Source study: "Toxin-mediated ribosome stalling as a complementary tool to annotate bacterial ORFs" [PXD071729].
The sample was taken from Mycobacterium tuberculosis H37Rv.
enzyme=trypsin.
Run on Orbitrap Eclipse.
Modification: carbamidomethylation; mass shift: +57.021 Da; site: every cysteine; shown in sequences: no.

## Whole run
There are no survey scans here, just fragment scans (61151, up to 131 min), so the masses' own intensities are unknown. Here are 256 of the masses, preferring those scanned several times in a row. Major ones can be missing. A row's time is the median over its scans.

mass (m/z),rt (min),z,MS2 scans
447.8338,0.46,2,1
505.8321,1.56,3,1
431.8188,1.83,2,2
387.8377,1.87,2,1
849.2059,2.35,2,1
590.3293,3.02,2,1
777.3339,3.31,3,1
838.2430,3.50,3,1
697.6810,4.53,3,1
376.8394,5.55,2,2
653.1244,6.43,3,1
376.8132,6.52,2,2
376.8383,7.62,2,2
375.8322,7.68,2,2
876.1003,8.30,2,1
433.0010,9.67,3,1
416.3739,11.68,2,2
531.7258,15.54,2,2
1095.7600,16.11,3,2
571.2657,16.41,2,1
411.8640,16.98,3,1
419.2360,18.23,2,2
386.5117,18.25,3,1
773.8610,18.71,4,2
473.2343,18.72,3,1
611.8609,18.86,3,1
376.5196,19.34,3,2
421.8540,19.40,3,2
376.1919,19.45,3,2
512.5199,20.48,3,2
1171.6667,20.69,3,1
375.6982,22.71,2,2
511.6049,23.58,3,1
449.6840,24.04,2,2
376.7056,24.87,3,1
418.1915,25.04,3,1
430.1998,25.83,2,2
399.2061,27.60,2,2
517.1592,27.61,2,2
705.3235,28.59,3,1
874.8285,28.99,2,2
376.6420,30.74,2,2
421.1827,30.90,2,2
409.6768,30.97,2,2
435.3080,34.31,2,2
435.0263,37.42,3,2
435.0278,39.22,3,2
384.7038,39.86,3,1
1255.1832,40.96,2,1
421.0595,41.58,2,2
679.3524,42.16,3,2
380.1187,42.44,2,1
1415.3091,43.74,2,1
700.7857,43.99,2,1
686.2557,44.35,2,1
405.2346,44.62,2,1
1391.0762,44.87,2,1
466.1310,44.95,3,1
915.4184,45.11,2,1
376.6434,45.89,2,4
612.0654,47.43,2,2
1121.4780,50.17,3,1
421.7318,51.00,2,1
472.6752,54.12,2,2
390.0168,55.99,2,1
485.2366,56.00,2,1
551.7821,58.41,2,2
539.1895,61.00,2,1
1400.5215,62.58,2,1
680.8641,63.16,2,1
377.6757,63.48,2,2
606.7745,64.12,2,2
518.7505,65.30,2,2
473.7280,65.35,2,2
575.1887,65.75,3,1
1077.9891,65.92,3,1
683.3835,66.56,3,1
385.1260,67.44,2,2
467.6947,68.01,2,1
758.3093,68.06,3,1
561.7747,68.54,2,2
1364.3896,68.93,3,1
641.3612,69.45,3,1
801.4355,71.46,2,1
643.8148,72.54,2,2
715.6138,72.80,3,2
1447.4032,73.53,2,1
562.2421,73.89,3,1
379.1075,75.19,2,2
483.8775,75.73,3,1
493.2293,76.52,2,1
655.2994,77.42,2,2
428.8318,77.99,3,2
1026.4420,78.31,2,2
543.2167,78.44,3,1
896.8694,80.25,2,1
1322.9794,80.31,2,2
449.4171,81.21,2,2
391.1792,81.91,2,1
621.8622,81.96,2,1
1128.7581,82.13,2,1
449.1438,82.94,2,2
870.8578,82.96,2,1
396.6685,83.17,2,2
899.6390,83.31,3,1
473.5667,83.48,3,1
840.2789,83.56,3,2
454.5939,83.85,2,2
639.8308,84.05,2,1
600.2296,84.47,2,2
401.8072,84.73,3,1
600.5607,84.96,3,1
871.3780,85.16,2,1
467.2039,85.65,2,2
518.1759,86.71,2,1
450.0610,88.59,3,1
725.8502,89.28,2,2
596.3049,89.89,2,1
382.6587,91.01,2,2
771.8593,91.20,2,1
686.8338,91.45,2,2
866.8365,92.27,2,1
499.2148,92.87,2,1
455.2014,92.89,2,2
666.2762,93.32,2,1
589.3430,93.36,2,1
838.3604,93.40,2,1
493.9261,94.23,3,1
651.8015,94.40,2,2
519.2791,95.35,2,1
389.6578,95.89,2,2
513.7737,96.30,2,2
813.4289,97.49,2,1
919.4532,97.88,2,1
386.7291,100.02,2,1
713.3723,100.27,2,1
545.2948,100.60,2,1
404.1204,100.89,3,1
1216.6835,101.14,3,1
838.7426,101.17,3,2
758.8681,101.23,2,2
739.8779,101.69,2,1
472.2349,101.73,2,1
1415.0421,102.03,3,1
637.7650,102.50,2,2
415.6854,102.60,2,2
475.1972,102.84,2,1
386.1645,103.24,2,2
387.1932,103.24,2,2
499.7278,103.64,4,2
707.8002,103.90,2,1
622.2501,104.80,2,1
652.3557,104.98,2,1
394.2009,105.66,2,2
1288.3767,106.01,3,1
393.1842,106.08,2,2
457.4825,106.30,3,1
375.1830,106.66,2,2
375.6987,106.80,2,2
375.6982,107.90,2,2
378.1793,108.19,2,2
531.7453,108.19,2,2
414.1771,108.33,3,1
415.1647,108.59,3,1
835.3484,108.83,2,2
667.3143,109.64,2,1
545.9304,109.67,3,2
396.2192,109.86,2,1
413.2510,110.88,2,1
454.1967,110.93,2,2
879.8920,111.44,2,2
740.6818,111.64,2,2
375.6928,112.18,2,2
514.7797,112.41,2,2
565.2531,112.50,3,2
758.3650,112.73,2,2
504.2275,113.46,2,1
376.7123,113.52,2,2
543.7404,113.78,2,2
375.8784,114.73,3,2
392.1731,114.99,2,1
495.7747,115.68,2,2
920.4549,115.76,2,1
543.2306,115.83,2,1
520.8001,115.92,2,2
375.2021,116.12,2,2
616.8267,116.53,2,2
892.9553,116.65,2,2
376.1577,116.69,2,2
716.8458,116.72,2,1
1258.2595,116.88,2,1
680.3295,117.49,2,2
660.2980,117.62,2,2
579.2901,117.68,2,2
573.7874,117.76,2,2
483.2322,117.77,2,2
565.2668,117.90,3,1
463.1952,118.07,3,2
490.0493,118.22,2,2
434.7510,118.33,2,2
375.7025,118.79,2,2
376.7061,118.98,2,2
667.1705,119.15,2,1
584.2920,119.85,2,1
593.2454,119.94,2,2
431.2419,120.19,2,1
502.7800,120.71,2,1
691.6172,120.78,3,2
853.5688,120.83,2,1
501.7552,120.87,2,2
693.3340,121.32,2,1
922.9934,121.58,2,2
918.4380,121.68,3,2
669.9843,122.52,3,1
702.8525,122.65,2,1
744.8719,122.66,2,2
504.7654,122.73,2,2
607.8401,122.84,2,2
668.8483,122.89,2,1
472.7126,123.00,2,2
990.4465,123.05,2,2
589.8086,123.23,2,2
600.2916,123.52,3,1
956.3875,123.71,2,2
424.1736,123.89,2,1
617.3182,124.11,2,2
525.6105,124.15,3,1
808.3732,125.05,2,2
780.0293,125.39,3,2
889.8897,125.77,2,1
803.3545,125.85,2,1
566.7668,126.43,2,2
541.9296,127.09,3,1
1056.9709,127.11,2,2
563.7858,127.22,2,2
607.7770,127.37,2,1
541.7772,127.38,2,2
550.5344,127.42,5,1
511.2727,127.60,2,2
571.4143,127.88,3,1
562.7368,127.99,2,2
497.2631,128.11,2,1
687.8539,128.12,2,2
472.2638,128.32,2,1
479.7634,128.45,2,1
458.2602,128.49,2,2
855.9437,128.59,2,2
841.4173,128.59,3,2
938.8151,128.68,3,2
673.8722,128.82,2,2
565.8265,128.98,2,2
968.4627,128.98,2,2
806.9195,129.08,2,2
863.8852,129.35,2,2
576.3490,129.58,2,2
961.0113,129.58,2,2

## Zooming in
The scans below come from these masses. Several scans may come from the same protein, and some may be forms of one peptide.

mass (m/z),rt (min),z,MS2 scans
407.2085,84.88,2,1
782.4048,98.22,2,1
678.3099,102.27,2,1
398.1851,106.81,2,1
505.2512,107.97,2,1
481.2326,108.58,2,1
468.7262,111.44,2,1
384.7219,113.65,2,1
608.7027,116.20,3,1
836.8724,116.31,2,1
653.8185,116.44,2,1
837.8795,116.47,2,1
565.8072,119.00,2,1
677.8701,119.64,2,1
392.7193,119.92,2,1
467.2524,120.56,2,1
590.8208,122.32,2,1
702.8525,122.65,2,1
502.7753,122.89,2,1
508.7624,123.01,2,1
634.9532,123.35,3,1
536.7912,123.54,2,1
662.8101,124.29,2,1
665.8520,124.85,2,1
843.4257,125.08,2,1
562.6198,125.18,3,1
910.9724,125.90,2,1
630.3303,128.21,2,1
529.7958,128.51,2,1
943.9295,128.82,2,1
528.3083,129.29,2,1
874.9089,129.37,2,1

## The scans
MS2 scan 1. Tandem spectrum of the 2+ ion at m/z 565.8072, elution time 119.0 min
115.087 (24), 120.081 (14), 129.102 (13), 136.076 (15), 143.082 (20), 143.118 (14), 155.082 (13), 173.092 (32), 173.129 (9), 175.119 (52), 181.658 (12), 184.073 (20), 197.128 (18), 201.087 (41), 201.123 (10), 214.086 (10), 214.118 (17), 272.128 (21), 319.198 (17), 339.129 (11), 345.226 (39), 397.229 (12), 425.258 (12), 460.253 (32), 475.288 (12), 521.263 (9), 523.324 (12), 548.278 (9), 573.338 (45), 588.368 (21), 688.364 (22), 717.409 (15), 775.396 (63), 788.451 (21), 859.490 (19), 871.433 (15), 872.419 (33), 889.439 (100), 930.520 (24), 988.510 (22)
Proposed peptides:
1. AEAAAELGVTAK [very high]
Protein: Protein PafC (pafC, P9WIL9)
Ion assignments: b2 at 201.087 | a2 at 173.092 | y10 at 930.520 | y8 at 788.451 | y6 at 588.368 | b3 at 272.128 | y9 at 859.490 | internal-AAA at 214.118 | y3 at 319.198 | y7 at 717.409 | y1-H2O at 129.102 | y5 at 475.288 | y2-NH3 at 201.123
Probable second peptide in the scan: AAVNSDIDAVR, 2+, precursor 565.79. Ions: b2 at 143.082 | y1 at 175.119 | y3 at 345.226 | y4 at 460.253 | y5 at 573.338 | y6 at 688.364 | y7 at 775.396 | y8 at 889.439 | y9 at 988.510

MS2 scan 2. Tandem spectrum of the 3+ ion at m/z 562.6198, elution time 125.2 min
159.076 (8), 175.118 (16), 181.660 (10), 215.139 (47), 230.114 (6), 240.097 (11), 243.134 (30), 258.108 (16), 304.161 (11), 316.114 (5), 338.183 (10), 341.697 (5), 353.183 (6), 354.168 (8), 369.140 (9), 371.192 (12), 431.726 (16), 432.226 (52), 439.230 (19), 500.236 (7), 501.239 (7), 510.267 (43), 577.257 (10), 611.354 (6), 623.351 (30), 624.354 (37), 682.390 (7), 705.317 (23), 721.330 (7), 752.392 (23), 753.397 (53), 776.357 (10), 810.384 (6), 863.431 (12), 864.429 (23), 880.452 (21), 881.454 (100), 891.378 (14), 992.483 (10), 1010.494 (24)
Proposed peptides:
1. QAAVAVAALDAGATGDER [high]
Protein: Broad-specificity linear acyl-CoA dehydrogenase FadE5 (fadE5, O53666)
Ion assignments: y7 at 705.317 | y1 at 175.118 | y9 at 891.378 | y2 at 304.161 | y5 at 577.257 | y8 at 776.357 | b8 at 682.390 | b7 at 611.354 | b4-NH3 at 353.183
Probable second peptide in the scan: LEQEIATYR, 2+, precursor 561.79. Ions: b2 at 243.134 | y2 at 338.183 | b3 at 371.192 | y3 at 439.230 | b4 at 500.236 | y4 at 510.267 | y5 at 623.351 | y6 at 752.392 | y7 at 880.452

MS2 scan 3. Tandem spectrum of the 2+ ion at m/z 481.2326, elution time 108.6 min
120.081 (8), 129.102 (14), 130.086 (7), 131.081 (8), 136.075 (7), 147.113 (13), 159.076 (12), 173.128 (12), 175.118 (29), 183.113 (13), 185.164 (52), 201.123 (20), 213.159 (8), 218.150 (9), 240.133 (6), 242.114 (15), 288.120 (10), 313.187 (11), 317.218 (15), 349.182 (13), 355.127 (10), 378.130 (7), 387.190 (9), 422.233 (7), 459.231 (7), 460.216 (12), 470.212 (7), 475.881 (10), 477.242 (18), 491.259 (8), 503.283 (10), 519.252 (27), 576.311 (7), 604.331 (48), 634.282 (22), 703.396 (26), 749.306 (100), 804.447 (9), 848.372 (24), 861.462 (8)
Proposed peptides:
1. LVDDQSER [very high]
Protein: Glutamate synthase [NADPH] large chain (gltB, P96218)
Ion assignments: y6 at 749.306 | a2 at 185.164 | y1 at 175.118 | y4 at 519.252 | y7 at 848.372 | y5 at 634.282 | b2 at 213.159
Probable second peptide in the scan: TGTVTADVAK, 2+, precursor 481.76. Ions: y1 at 147.113 | b2 at 159.076 | y2 at 218.150 | y3 at 317.218 | y5 at 503.283 | y6 at 604.331 | y7 at 703.396 | y8 at 804.447 | y9 at 861.462

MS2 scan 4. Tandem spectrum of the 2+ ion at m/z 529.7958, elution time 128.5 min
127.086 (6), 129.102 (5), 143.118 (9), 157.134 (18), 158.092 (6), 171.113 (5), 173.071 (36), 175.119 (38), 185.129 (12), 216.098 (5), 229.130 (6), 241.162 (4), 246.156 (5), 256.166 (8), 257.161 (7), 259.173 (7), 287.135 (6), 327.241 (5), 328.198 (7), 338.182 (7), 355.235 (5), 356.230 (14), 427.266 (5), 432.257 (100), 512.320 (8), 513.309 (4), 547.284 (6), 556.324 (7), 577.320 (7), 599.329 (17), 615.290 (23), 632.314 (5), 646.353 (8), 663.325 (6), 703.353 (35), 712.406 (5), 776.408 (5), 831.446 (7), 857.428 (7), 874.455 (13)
Proposed peptides:
1. IAEVVSGIDR [very high]
Protein: Probable transcriptional regulatory protein (Probably TetR-family) (Rv3295, P96900)
Ion assignments: y1 at 175.119 | a2 at 157.134 | b2 at 185.129 | y6 at 646.353 | y1-NH3 at 158.092 | y5 at 547.284

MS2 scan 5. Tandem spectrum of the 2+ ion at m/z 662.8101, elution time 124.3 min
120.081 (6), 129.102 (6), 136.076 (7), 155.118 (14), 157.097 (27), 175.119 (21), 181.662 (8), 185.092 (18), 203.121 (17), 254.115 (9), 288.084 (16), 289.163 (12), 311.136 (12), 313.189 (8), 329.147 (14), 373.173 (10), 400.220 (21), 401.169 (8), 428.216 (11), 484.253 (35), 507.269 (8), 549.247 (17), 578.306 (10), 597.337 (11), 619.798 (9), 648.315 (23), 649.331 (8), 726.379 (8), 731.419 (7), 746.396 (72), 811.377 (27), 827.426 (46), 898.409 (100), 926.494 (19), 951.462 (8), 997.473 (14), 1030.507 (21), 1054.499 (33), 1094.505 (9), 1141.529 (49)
Proposed peptides:
1. VMSGGM(ox)PAAAFGGR [very high]
Protein: Glutamate-1-semialdehyde 2,1-aminomutase (hemL, P9WMN9)
Ion assignments: y8 at 746.396 | y1 at 175.119 | y12-CH4SO at 1030.507 | a2 at 203.121 | y3 at 289.163 | y6 at 578.306 | y12 at 1094.505 | y5 at 507.269 | F immonium at 120.081
Probable second peptide in the scan: SPSGVSYVMENR, 2+, precursor 663.31. Ions: b2 at 185.092 | b4 at 329.147 | b5 at 428.216 | y4 at 549.247 | y5 at 648.315 | y6 at 811.377 | y7 at 898.409 | y8 at 997.473 | y9 at 1054.499 | y10 at 1141.529

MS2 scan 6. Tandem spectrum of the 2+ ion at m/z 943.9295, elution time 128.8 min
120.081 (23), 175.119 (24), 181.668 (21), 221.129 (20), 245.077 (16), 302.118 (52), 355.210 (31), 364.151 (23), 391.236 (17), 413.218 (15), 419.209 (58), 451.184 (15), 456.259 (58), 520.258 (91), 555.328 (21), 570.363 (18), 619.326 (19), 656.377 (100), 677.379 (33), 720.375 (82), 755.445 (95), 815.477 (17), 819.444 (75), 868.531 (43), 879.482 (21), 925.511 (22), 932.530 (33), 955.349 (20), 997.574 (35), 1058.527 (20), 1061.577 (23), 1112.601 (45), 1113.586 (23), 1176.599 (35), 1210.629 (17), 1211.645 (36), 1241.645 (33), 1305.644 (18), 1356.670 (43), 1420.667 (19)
Proposed peptides:
1. MSTFDEDEIVTVTPM(ox)R [very high]
Protein: Probable succinate dehydrogenase [iron-sulfur subunit] (Succinic dehydrogenase) (Rv0247c, O53669)
Ion assignments: y6-CH4SO at 656.377 | y7-CH4SO at 755.445 | y4 at 520.258 | y6 at 720.375 | y7 at 819.444 | y3 at 419.209 | y4-CH4SO at 456.259 | b3-H2O at 302.118 | y10-CH4SO at 1112.601 | y12-CH4SO at 1356.670 | y8-CH4SO at 868.531 | y10 at 1176.599 | y9-CH4SO at 997.574 | y8 at 932.530 | y11-CH4SO at 1241.645 | y3-CH4SO at 355.210 | y1 at 175.119 | F immonium at 120.081 | y9 at 1061.577 | internal-TFD at 364.151 | y5-CH4SO at 555.328 | b8 at 955.349 | y5 at 619.326 | y12 at 1420.667 | y11 at 1305.644 | internal-DE at 245.077 | internal-STFD at 451.184

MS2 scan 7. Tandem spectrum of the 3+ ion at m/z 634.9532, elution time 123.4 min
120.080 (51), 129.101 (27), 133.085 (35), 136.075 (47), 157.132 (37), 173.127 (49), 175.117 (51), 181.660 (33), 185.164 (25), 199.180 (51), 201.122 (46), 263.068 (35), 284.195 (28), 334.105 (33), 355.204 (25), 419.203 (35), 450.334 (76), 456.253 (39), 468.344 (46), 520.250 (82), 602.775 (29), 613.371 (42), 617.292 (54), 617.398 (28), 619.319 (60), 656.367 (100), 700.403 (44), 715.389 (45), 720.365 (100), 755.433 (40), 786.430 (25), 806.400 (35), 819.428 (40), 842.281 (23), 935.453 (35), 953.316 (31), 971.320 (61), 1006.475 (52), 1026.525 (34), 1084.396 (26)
Compared with scan 6, the neutral mass is about 15.99 Da heavier. Shared peaks include scan 6's y1, y3, y4, y5, y6 and y7. Moved by the same mass: that scan's b8 to 971.320.
Proposed peptides:
1. M(ox)STFDEDEIVTVTPM(ox)R [very high]
Protein: Probable succinate dehydrogenase [iron-sulfur subunit] (Succinic dehydrogenase) (Rv0247c, O53669)
Ion assignments: y6-CH4SO at 656.367 | y6 at 720.365 | y4 at 520.250 | b8 at 971.320 | y5 at 619.319 | F immonium at 120.080 | y1 at 175.117 | y7 at 819.428 | y7-CH4SO at 755.433 | y4-CH4SO at 456.253 | y3 at 419.203 | b8-H2O at 953.316 | b9 at 1084.396 | y3-CH4SO at 355.204 | b7 at 842.281

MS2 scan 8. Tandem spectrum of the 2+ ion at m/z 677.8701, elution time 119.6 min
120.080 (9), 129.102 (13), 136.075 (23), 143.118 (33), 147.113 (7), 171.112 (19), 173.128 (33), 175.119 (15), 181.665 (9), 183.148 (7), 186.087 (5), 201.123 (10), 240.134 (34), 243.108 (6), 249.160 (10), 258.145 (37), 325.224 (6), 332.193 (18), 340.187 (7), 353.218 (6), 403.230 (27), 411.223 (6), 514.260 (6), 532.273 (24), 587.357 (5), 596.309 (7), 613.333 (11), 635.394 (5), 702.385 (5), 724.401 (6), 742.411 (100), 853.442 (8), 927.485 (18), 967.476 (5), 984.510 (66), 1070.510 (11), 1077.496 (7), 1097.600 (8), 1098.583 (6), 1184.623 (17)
Proposed peptides:
1. AVSLGGQPIEAGQK [very high]
Protein: Putative cytochrome P450 126 (cyp126, P9WPN9)
Ion assignments: y7 at 742.411 | y10 at 984.510 | b3 at 258.145 | b3-H2O at 240.134 | a2 at 143.118 | internal-SL-CO at 173.128 | y4 at 403.230 | y5 at 532.273 | b2 at 171.112 | y9 at 927.485 | y3 at 332.193 | y12 at 1184.623 | y1-H2O at 129.102 | b7 at 613.333 | internal-SL at 201.123 | y11 at 1097.600 | y8-NH3 at 853.442 | internal-PIE at 340.187 | y1 at 147.113 | b7-NH3 at 596.309 | b4-H2O at 353.218 | y5-H2O at 514.260 | y7-H2O at 724.401 | internal-GGQ at 243.108 | internal-PIEA at 411.223 | y10-NH3 at 967.476 | internal-GQ at 186.087

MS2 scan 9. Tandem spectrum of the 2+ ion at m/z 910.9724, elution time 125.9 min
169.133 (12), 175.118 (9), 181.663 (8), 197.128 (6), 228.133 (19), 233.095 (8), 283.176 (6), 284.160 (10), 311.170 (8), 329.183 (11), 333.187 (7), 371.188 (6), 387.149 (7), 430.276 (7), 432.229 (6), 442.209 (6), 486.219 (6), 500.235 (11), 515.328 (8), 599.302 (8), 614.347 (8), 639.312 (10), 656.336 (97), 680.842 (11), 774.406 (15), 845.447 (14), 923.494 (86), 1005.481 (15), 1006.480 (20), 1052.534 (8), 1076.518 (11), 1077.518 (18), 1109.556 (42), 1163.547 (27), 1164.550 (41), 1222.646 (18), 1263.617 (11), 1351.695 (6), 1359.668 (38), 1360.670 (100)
Proposed peptides:
1. IVDAAELGEPAVPPESAR [high]
Protein: Protein PafC (pafC, P9WIL9)
Ion assignments: y6 at 656.336 | y9 at 923.494 | y11 at 1109.556 | y12 at 1222.646 | y6-NH3 at 639.312 | y1 at 175.118 | b6 at 599.302 | y10 at 1052.534 | y3 at 333.187 | internal-DAAE at 387.149 | y13 at 1351.695
Probable second peptide in the scan: AGVMTPVSACASGAEAIAR, 2+, precursor 909.94. Ions: b3 at 228.133 | y4 at 430.276 | y8 at 774.406 | y9 at 845.447 | y10 at 1005.481 | y11 at 1076.518 | y12 at 1163.547 | y14 at 1359.668

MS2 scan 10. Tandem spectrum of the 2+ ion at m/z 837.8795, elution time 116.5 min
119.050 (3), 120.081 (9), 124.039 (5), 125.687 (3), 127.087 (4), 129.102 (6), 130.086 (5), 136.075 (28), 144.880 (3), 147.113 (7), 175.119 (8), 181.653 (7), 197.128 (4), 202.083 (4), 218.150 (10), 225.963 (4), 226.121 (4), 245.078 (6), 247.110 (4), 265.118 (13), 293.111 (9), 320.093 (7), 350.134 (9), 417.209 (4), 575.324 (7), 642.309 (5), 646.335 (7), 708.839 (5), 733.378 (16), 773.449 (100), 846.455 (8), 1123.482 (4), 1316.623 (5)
Proposed peptides:
1. YEGM(ox)DSQLSADELAK isolated at M+2 [high]
Protein: Uncharacterized protein (Rv1894c, O07738)
Ion assignments: Y immonium at 136.075 | y7 at 733.378 | a2 at 265.118 | y2 at 218.150 | b2 at 293.111 | b3 at 350.134 | y8 at 846.455 | internal-GM(ox)D at 320.093 | y6 at 646.335 | y1 at 147.113 | y1-H2O at 129.102 | y1-NH3 at 130.086 | y13-CH4SO at 1316.623

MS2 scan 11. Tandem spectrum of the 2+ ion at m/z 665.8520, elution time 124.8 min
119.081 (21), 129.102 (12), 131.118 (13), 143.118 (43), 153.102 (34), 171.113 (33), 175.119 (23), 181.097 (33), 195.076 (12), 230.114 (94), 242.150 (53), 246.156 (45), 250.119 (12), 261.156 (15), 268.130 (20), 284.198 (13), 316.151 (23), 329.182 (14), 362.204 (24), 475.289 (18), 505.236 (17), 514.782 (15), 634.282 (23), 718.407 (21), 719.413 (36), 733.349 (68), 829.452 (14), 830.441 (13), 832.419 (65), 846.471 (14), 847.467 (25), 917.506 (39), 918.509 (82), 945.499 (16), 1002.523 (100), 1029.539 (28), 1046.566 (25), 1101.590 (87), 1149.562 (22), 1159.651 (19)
Proposed peptides:
1. TQVGLVVESGDAR [very high]
Protein: Glutamate synthase [NADPH] large chain (gltB, P96218)
Ion assignments: y10 at 1002.523 | b2 at 230.114 | y11 at 1101.590 | y7 at 733.349 | y8 at 832.419 | y2 at 246.156 | y6 at 634.282 | y1 at 175.119 | internal-VES at 316.151 | y5 at 505.236 | y9 at 945.499 | b3 at 329.182
Probable second peptide in the scan: AVLQAQGSVLTNK, 2+, precursor 664.88. Ions: b2 at 171.113 | y2 at 261.156 | b3 at 284.198 | y3 at 362.204 | y4 at 475.289 | y7 at 718.407 | y8 at 846.471 | y9 at 917.506

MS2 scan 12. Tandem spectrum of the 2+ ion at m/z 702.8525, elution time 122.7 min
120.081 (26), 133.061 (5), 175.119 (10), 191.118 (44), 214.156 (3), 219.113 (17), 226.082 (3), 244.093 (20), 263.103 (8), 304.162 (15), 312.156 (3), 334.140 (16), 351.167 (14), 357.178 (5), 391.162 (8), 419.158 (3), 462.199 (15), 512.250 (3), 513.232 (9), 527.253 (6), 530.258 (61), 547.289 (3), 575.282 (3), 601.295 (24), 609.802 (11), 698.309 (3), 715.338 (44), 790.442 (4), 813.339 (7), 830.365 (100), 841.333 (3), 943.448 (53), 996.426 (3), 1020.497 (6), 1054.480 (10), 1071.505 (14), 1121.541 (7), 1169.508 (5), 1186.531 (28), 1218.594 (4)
Proposed peptides:
1. SVPTDDSSLGALSR [high]
Protein: Glutamate synthase [NADPH] large chain (gltB, P96218)
Ion assignments: y12++ at 609.802 | y1 at 175.119 | y11 at 1121.541 | y10 at 1020.497 | y12 at 1218.594 | y8 at 790.442
Probable second peptide in the scan: AFDQIDNAPEER, 2+, precursor 702.82. Ions: b2 at 219.113 | y2 at 304.162 | b3 at 334.140 | b4 at 462.199 | y4 at 530.258 | b5 at 575.282 | y5 at 601.295 | y6 at 715.338 | y7 at 830.365 | y8 at 943.448 | y9 at 1071.505 | y10 at 1186.531

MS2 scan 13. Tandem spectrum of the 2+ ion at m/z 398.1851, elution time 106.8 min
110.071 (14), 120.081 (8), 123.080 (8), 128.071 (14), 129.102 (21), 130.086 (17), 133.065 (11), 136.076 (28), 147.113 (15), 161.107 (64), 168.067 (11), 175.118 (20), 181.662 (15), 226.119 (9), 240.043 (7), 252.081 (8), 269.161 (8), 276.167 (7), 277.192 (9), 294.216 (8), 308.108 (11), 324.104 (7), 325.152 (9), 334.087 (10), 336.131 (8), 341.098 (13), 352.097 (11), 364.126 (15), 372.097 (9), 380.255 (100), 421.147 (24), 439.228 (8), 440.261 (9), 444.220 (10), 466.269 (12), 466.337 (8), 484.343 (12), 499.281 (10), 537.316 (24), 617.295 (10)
Proposed peptides:
1. (pyro)-QDHGLDK [high]
Protein: Glutamate synthase [NADPH] large chain (gltB, P96218)
Ion assignments: b4 at 421.147 | y1-H2O at 129.102 | y1-NH3 at 130.086 | b3 at 364.126 | y1 at 147.113 | H immonium at 110.071 | a3 at 336.131

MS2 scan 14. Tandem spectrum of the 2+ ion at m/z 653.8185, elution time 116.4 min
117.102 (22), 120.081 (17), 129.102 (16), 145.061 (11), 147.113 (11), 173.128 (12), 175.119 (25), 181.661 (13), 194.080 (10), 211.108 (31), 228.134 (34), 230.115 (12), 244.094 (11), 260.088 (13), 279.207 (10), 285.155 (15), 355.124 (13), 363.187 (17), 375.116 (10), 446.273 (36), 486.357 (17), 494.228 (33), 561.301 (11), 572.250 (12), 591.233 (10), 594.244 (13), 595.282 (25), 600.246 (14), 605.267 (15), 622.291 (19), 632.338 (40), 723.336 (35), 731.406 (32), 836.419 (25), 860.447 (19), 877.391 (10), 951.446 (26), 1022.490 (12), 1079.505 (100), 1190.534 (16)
Proposed peptides:
1. VQGADLTQMTDK [very high]
Protein: Broad-specificity linear acyl-CoA dehydrogenase FadE5 (fadE5, O53666)
Ion assignments: y10 at 1079.505 | y6 at 723.336 | b2 at 228.134 | y4 at 494.228 | b2-NH3 at 211.108 | y8 at 951.446 | y7 at 836.419 | y11-H2O++ at 595.282 | y5 at 622.291 | y3 at 363.187 | y1-H2O at 129.102 | y11-NH3 at 1190.534 | y5-NH3 at 605.267 | b3 at 285.155 | y9 at 1022.490 | internal-TQ at 230.115 | internal-GAD at 244.094 | y1 at 147.113
Probable second peptide in the scan: SGDDAEVADGLTR, 2+, precursor 653.30. Ions: b2 at 145.061 | y1 at 175.119 | b3 at 260.088 | b4 at 375.116 | y4 at 446.273 | y5 at 561.301 | y6 at 632.338 | y7 at 731.406 | y8 at 860.447

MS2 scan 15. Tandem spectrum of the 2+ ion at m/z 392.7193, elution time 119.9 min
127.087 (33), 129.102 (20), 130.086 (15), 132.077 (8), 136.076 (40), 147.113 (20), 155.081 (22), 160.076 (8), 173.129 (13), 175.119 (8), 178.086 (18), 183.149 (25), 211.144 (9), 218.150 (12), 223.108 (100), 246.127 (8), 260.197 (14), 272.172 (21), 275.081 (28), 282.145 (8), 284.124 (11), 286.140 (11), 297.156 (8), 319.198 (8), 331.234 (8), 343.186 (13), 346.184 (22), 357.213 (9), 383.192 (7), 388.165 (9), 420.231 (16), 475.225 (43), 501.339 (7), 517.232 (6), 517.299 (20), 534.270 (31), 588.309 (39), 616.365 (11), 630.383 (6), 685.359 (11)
Proposed peptides:
1. VPLEGGGR [very high]
Protein: Conserved protein (Rv1211, O05312)
Ion assignments: y5 at 475.225 | y6 at 588.309 | y4 at 346.184 | y7++ at 343.186 | y7 at 685.359 | y1 at 175.119

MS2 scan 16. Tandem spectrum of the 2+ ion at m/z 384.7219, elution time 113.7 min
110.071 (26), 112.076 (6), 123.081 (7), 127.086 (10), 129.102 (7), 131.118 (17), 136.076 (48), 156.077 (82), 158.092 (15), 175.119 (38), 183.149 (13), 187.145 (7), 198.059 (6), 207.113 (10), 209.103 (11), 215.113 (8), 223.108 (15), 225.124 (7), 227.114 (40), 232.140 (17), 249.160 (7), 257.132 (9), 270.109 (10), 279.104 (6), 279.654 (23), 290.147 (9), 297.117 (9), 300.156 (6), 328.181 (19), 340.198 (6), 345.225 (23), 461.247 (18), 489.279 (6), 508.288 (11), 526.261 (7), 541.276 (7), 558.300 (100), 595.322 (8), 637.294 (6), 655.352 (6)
Proposed peptides:
1. LPPSQAR [moderate]
2. IPPAAGSR [very low]
Another sequence also explains some of the peaks.
Protein: L-asparaginase (ansA, P9WPX5), if the peptide is right
Ion assignments, assuming the first: y5 at 558.300 | y1 at 175.119 | y5++ at 279.654 | y6++ at 328.181 | y4 at 461.247 | y1-NH3 at 158.092 | a2 at 183.149 | y5-NH3 at 541.276 | y6 at 655.352

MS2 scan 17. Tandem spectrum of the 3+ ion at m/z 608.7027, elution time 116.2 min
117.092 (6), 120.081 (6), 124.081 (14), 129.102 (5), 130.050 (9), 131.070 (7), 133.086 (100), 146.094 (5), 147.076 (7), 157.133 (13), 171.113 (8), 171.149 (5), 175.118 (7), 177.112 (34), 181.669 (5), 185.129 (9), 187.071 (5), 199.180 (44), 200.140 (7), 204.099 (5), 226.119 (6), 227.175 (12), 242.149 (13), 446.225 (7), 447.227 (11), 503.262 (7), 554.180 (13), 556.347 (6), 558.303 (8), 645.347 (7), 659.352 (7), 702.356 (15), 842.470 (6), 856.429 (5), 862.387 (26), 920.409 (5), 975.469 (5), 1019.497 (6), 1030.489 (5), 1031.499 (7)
Proposed peptides: not identified

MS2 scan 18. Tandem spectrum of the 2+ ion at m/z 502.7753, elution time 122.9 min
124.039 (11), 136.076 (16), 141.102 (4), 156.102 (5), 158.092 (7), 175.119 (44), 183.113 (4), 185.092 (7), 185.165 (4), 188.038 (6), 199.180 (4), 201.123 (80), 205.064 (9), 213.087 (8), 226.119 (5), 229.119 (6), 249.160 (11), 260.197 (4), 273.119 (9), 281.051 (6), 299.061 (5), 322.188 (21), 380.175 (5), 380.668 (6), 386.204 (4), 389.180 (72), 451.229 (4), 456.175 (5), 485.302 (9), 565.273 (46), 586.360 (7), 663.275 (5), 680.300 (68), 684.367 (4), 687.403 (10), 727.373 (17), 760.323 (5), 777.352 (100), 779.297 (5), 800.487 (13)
Proposed peptides:
1. GM(ox)LTTPQLK [high]
Protein: Glutamate synthase [NADPH] large chain (gltB, P96218)
Ion assignments: y7 at 800.487 | y6 at 687.403 | y4 at 485.302 | b2 at 205.064 | y5 at 586.360 | y2 at 260.197
Probable second peptide in the scan: DIPDNEFR, 2+, precursor 503.24. Ions: y1 at 175.119 | b2 at 229.119 | y2 at 322.188 | y3 at 451.229 | y4 at 565.273 | y5 at 680.300 | y6 at 777.352

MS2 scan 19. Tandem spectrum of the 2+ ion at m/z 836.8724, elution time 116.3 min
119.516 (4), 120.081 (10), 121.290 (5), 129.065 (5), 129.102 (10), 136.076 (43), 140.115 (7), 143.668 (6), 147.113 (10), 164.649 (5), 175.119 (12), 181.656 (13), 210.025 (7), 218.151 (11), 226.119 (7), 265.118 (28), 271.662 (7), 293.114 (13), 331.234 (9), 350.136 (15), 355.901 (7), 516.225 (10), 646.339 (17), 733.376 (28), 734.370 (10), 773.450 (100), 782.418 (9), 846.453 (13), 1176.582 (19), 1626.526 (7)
Proposed peptides:
1. YEGM(ox)DSQLSADELAK [very high]
Protein: Uncharacterized protein (Rv1894c, O07738)
Ion assignments: Y immonium at 136.076 | y7 at 733.376 | a2 at 265.118 | y11 at 1176.582 | y6 at 646.339 | b3 at 350.136 | y8 at 846.453 | b2 at 293.114 | y2 at 218.151 | y1-H2O at 129.102 | y1 at 147.113 | y3 at 331.234

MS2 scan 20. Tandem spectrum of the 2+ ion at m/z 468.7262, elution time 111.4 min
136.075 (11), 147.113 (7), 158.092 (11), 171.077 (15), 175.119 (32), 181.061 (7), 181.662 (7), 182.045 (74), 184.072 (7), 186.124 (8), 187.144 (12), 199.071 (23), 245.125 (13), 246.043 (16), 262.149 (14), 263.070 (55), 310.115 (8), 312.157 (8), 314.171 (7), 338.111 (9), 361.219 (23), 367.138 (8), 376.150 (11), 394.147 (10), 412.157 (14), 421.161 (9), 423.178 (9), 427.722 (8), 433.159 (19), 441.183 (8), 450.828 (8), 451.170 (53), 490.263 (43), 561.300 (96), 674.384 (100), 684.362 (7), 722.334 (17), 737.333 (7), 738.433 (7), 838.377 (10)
Proposed peptides:
1. DM(ox)LAEVSR [very high]
Protein: Broad-specificity linear acyl-CoA dehydrogenase FadE5 (fadE5, O53666)
Ion assignments: y6 at 674.384 | y5 at 561.300 | b2 at 263.070 | y4 at 490.263 | y1 at 175.119 | y3 at 361.219 | b2-CH4SO at 199.071 | y2 at 262.149 | y2-NH3 at 245.125 | b3 at 376.150 | y1-NH3 at 158.092 | b3-CH4SO at 312.157 | internal-LAE at 314.171

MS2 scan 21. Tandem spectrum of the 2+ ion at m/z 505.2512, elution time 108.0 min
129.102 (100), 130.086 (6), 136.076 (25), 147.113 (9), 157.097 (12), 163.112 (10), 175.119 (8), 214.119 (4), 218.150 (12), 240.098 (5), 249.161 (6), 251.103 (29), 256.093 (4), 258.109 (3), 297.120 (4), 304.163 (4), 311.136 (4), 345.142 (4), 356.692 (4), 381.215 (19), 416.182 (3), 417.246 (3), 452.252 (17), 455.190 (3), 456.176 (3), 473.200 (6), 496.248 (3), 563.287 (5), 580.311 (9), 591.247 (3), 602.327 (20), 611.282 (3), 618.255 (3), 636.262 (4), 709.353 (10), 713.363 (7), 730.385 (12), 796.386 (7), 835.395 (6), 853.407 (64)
Proposed peptides:
1. GVGSEQAYAK [very high]
Protein: Broad-specificity linear acyl-CoA dehydrogenase FadE5 (fadE5, O53666)
Ion assignments: a2 at 129.102 | y8 at 853.407 | Y immonium at 136.076 | y3 at 381.215 | y4 at 452.252 | b2 at 157.097 | y2 at 218.150 | y6 at 709.353 | y1 at 147.113 | y5 at 580.311 | y7 at 796.386 | y1-NH3 at 130.086 | y8-H2O at 835.395 | y5-NH3 at 563.287 | internal-EQ-H2O at 240.098 | internal-SEQ at 345.142 | b3 at 214.119 | precursor-H2O++ at 496.248 | internal-EQ at 258.109 | internal-SEQA at 416.182 | b7-H2O at 611.282

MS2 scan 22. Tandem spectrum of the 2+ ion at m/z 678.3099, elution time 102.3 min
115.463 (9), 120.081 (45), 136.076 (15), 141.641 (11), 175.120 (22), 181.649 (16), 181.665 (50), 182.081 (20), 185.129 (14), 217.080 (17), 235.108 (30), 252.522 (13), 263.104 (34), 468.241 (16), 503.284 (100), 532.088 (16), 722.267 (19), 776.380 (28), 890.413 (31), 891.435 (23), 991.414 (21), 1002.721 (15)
Proposed peptides: unidentified

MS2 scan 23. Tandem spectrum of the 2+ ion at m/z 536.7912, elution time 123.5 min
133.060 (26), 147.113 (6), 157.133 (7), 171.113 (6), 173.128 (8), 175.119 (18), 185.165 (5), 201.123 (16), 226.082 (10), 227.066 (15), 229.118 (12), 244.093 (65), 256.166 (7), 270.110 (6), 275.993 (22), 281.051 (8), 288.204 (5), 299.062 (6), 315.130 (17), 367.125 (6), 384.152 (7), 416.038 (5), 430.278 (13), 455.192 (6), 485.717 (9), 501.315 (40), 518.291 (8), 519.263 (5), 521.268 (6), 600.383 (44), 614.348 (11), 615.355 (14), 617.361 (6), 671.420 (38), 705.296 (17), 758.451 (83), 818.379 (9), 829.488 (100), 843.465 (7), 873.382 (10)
Proposed peptides:
1. DQASAVAAALR [very high]
Protein: Phenyloxazoline synthase MbtB (mbtB, P9WQ63)
Ion assignments: y9 at 829.488 | y8 at 758.451 | b2 at 244.093 | y6 at 600.383 | y5 at 501.315 | y7 at 671.420 | y1 at 175.119 | b3 at 315.130 | b2-NH3 at 227.066 | y4 at 430.278 | b2-H2O at 226.082 | internal-AAL at 256.166 | b4-H2O at 384.152 | internal-AV at 171.113 | b5-H2O at 455.192 | y2 at 288.204

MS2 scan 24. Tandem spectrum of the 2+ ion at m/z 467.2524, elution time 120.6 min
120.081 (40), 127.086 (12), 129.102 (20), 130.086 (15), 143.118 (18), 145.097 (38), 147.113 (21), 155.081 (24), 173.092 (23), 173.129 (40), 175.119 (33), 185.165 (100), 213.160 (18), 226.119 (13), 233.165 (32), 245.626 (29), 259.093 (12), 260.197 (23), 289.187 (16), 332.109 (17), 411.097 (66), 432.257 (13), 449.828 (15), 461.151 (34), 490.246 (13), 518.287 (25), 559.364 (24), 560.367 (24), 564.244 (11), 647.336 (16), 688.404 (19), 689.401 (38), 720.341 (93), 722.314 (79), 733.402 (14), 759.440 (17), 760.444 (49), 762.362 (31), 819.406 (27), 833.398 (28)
Proposed peptides:
1. IVSDEEIK isolated at M+1 [very high]
Protein: Glutamate synthase [NADPH] large chain (gltB, P96218)
Ion assignments: a2 at 185.165 | y6 at 720.341 | internal-SDEE at 461.151 | y7 at 819.406 | y4 at 518.287 | y2 at 260.197 | y1 at 147.113 | y1-H2O at 129.102 | b2 at 213.160 | internal-SDE at 332.109 | y1-NH3 at 130.086

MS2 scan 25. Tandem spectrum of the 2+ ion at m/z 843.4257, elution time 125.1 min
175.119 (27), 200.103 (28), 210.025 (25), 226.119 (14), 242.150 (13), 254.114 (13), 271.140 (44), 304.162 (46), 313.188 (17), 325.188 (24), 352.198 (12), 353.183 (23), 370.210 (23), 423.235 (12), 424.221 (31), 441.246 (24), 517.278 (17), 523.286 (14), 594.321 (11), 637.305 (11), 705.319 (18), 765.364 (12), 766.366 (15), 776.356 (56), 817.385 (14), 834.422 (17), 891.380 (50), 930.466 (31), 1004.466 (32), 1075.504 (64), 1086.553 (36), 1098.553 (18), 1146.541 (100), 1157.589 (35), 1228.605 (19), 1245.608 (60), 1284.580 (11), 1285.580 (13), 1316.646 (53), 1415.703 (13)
Same neutral mass as scan 2, in a different charge state and at about the same time. The peaks in common include that scan's y1, y2, y7, y8 and y9.
Proposed peptides:
1. QAAVAVAALDAGATGDER [very high]
Protein: Broad-specificity linear acyl-CoA dehydrogenase FadE5 (fadE5, O53666)
Ion assignments: y12 at 1146.541 | y11 at 1075.504 | y13 at 1245.608 | y8 at 776.356 | y14 at 1316.646 | y9 at 891.380 | y2 at 304.162 | b3 at 271.140 | y10 at 1004.466 | b5-NH3 at 424.221 | b2 at 200.103 | y1 at 175.119 | b5 at 441.246 | b4-NH3 at 353.183 | b4 at 370.210 | y7 at 705.319 | internal-AAVA at 313.188 | precursor-H2O++ at 834.422 | b6-NH3 at 523.286 | internal-AAV at 242.150 | b3-NH3 at 254.114 | y15 at 1415.703 | b4-H2O at 352.198 | b5-H2O at 423.235 | b7-NH3 at 594.321

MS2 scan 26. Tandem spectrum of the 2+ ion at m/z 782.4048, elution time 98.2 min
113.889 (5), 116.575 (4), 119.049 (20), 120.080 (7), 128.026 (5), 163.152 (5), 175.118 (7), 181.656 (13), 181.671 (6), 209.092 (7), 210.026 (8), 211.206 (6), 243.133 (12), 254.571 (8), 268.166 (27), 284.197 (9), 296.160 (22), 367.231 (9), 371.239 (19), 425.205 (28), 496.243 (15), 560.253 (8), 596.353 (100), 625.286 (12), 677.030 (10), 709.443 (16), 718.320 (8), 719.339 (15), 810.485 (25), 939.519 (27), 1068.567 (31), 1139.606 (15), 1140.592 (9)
Proposed peptides:
1. (pyro)-QAIEAEETLPQPVR [very high]
Protein: Phenyloxazoline synthase MbtB (mbtB, P9WQ63)
Ion assignments: y5 at 596.353 | y9 at 1068.567 | b4 at 425.205 | a3 at 268.166 | y8 at 939.519 | y7 at 810.485 | b3 at 296.160 | y3 at 371.239 | y6 at 709.443 | y10 at 1139.606 | b5 at 496.243 | internal-IE at 243.133 | b6 at 625.286 | y1 at 175.118

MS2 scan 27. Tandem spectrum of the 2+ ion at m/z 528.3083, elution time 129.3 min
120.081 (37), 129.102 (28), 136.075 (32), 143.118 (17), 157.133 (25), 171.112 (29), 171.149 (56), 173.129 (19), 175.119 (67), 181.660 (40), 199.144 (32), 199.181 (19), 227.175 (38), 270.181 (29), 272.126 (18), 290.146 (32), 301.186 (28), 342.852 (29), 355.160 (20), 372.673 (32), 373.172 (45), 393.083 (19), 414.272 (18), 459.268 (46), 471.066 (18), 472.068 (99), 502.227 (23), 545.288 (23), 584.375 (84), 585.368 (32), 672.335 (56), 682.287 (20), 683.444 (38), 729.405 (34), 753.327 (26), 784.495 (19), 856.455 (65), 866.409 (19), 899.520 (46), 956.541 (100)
Proposed peptides:
1. VGDTVAVLGPK [very high]
Protein: Phenyloxazoline synthase MbtB (mbtB, P9WQ63)
Ion assignments: y10 at 956.541 | y6 at 584.375 | y9 at 899.520 | b4 at 373.172 | y7 at 683.444 | y3 at 301.186 | a2 at 129.102 | b4-H2O at 355.160 | y8 at 784.495 | y4 at 414.272 | b3 at 272.126
Probable second peptide in the scan: VVAIAVPDDR, 2+, precursor 527.80. Ions: y1 at 175.119 | b2 at 199.144 | b3 at 270.181 | y2 at 290.146 | y4 at 502.227 | y6 at 672.335 | y8 at 856.455

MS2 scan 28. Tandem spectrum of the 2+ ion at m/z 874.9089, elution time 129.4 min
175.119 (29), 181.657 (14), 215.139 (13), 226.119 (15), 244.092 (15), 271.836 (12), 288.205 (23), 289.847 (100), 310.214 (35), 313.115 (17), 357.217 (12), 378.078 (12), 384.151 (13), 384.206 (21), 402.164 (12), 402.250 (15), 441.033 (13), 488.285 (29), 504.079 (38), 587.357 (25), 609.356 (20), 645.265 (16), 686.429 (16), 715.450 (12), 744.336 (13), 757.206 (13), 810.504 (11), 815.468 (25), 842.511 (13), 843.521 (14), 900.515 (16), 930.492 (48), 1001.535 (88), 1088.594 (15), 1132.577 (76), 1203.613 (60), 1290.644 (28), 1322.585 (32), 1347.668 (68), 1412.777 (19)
Proposed peptides:
1. DGTGAGSAMADEVVAEIR [very high]
Protein: Putative short-chain type dehydrogenase/reductase Rv0148 (Rv0148, P96825)
Ion assignments: y9 at 1001.535 | y10 at 1132.577 | y13 at 1347.668 | y11 at 1203.613 | y8 at 930.492 | y1 at 175.119 | y4 at 488.285 | y12 at 1290.644 | y5 at 587.357 | y7 at 815.468 | y2 at 288.205 | b4-H2O at 313.115 | y6 at 686.429 | b5-H2O at 384.151 | b5 at 402.164

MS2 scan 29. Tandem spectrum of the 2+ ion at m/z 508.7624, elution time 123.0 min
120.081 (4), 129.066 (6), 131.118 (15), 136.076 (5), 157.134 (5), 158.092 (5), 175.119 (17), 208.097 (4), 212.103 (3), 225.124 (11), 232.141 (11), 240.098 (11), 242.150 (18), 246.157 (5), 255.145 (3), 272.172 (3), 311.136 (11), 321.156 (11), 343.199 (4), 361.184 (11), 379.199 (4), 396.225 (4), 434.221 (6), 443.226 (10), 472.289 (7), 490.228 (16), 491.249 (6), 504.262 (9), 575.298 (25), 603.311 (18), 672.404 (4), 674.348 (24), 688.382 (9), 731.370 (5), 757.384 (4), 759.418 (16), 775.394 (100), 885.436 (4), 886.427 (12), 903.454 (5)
Proposed peptides:
1. EQAIATMPR [very high]
Protein: Conserved protein (Rv1978, O53979)
Ion assignments: y5 at 575.298 | y1 at 175.119 | y7 at 759.418 | b3-H2O at 311.136 | b2-H2O at 240.098 | y6 at 688.382 | y4 at 504.262 | y1-NH3 at 158.092 | y2-NH3 at 255.145 | y2 at 272.172
Probable second peptide in the scan: LQTALEEGR, 2+, precursor 508.77. Ions: y2 at 232.141 | b2 at 242.150 | b3 at 343.199 | y3 at 361.184 | y4 at 490.228 | y5 at 603.311 | y6 at 674.348 | y7 at 775.394 | y8 at 903.454

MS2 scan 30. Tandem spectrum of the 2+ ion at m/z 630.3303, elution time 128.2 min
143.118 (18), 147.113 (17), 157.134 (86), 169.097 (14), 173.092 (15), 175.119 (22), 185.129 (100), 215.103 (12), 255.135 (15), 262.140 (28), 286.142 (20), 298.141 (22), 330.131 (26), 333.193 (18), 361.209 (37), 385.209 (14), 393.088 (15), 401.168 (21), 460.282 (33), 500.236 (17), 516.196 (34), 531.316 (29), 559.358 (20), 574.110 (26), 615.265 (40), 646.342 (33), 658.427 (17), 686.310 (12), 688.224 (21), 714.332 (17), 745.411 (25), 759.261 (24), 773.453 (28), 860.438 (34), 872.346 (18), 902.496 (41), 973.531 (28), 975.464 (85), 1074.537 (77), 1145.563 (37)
Proposed peptides:
1. GGATAEDVVTLAR [very high]
Protein: UDP-N-acetylenolpyruvoylglucosamine reductase (murB, P9WJL9)
Ion assignments: y8 at 902.496 | y9 at 973.531 | y7 at 773.453 | y1 at 175.119 | y5 at 559.358 | y6 at 658.427

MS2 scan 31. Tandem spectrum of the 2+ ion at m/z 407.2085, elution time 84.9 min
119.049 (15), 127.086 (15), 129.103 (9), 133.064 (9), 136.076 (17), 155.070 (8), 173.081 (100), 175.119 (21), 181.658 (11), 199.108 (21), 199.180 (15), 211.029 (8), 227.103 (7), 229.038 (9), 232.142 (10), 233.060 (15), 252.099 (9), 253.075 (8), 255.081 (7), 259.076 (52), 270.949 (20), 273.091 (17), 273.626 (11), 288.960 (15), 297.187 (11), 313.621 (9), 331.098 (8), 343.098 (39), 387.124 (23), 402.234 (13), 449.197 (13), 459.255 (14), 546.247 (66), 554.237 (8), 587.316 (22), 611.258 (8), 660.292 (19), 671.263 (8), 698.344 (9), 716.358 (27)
Proposed peptides:
1. PEGAGPGTK [very high]
Protein: Broad-specificity linear acyl-CoA dehydrogenase FadE5 (fadE5, O53666)
Ion assignments: y8 at 716.358 | y7 at 587.316 | a2 at 199.108 | y5 at 459.255 | y4 at 402.234 | y8-H2O at 698.344 | y1-H2O at 129.103 | b2 at 227.103

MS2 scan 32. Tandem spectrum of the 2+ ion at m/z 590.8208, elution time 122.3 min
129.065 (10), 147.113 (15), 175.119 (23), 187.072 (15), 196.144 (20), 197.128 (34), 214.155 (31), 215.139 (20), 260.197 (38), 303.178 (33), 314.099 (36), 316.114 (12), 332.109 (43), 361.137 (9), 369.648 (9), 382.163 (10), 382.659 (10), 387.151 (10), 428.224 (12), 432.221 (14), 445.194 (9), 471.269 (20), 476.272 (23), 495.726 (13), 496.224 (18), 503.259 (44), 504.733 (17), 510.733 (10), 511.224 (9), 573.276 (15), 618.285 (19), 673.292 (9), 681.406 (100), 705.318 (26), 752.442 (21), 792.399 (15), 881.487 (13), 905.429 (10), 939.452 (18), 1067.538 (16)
Proposed peptides:
1. IGEEAPLPAGAR [very high]
Protein: Uncharacterized protein Rv1993c (Rv1993c, P9WLP5)
Ion assignments: y7 at 681.406 | y3 at 303.178 | y1 at 175.119 | y8 at 752.442 | y5 at 471.269 | y9 at 881.487 | internal-GEE at 316.114 | internal-GEEA at 387.151

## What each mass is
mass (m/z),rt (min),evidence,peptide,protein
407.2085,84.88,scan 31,PEGAGPGTK,fadE5
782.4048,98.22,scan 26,(pyro)-QAIEAEETLPQPVR,mbtB
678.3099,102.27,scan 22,unknown,-
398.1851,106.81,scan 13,(pyro)-QDHGLDK,gltB
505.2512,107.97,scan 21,GVGSEQAYAK,fadE5
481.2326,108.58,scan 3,LVDDQSER,gltB
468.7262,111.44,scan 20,DM(ox)LAEVSR,fadE5
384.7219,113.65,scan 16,LPPSQAR (uncertain),"ansA, if the peptide is right"
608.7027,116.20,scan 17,unknown,-
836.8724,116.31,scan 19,YEGM(ox)DSQLSADELAK,Uncharacterized protein (O07738)
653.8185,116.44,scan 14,VQGADLTQMTDK,fadE5
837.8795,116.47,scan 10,YEGM(ox)DSQLSADELAK isolated at M+2,Uncharacterized protein (O07738)
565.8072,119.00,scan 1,AEAAAELGVTAK,pafC
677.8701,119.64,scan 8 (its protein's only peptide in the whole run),AVSLGGQPIEAGQK,cyp126 (rests on one peptide)
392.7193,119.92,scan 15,VPLEGGGR,Conserved protein (O05312)
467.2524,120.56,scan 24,IVSDEEIK isolated at M+1,gltB
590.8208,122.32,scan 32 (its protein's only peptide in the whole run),IGEEAPLPAGAR,Rv1993c (rests on one peptide)
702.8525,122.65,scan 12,SVPTDDSSLGALSR,gltB
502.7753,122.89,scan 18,GM(ox)LTTPQLK,gltB
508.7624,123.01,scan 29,EQAIATMPR,Conserved protein (O53979)
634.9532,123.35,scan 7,M(ox)STFDEDEIVTVTPM(ox)R,Probable succinate dehydrogenase [iron-sulfur subunit] (Succinic dehydrogenase) (O53669)
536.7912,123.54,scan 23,DQASAVAAALR,mbtB
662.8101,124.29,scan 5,VMSGGM(ox)PAAAFGGR,hemL
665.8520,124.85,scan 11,TQVGLVVESGDAR,gltB
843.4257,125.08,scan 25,QAAVAVAALDAGATGDER,fadE5
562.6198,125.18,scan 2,QAAVAVAALDAGATGDER,fadE5
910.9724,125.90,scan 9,IVDAAELGEPAVPPESAR,pafC
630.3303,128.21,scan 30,GGATAEDVVTLAR,murB
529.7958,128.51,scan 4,IAEVVSGIDR,Probable transcriptional regulatory protein (Probably TetR-family) (P96900)
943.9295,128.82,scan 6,MSTFDEDEIVTVTPM(ox)R,Probable succinate dehydrogenase [iron-sulfur subunit] (Succinic dehydrogenase) (O53669)
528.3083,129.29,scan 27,VGDTVAVLGPK,mbtB
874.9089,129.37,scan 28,DGTGAGSAMADEVVAEIR,Rv0148

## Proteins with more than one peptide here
- Scans 1 and 9: 2 peptides of Protein PafC (pafC, P9WIL9). These scans cover residues 27-38 and 201-218 of its 316 residues.
- Scans 2, 14, 20, 21, 25 and 31: 5 peptides of Broad-specificity linear acyl-CoA dehydrogenase FadE5 (fadE5, O53666). These scans cover residues 40-47, 217-225, 327-338, 405-414 and 551-568 of its 611 residues.
- Scans 3, 11, 12, 13, 18 and 24: 6 peptides of Glutamate synthase [NADPH] large chain (gltB, P96218). These scans cover residues 123-136, 199-207, 420-427, 664-676, 847-854 and 1240-1246 of its 1527 residues.
- Scans 23, 26 and 27: 3 peptides of Phenyloxazoline synthase MbtB (mbtB, P9WQ63). These scans cover residues 267-280, 585-595 and 601-611 of its 1414 residues.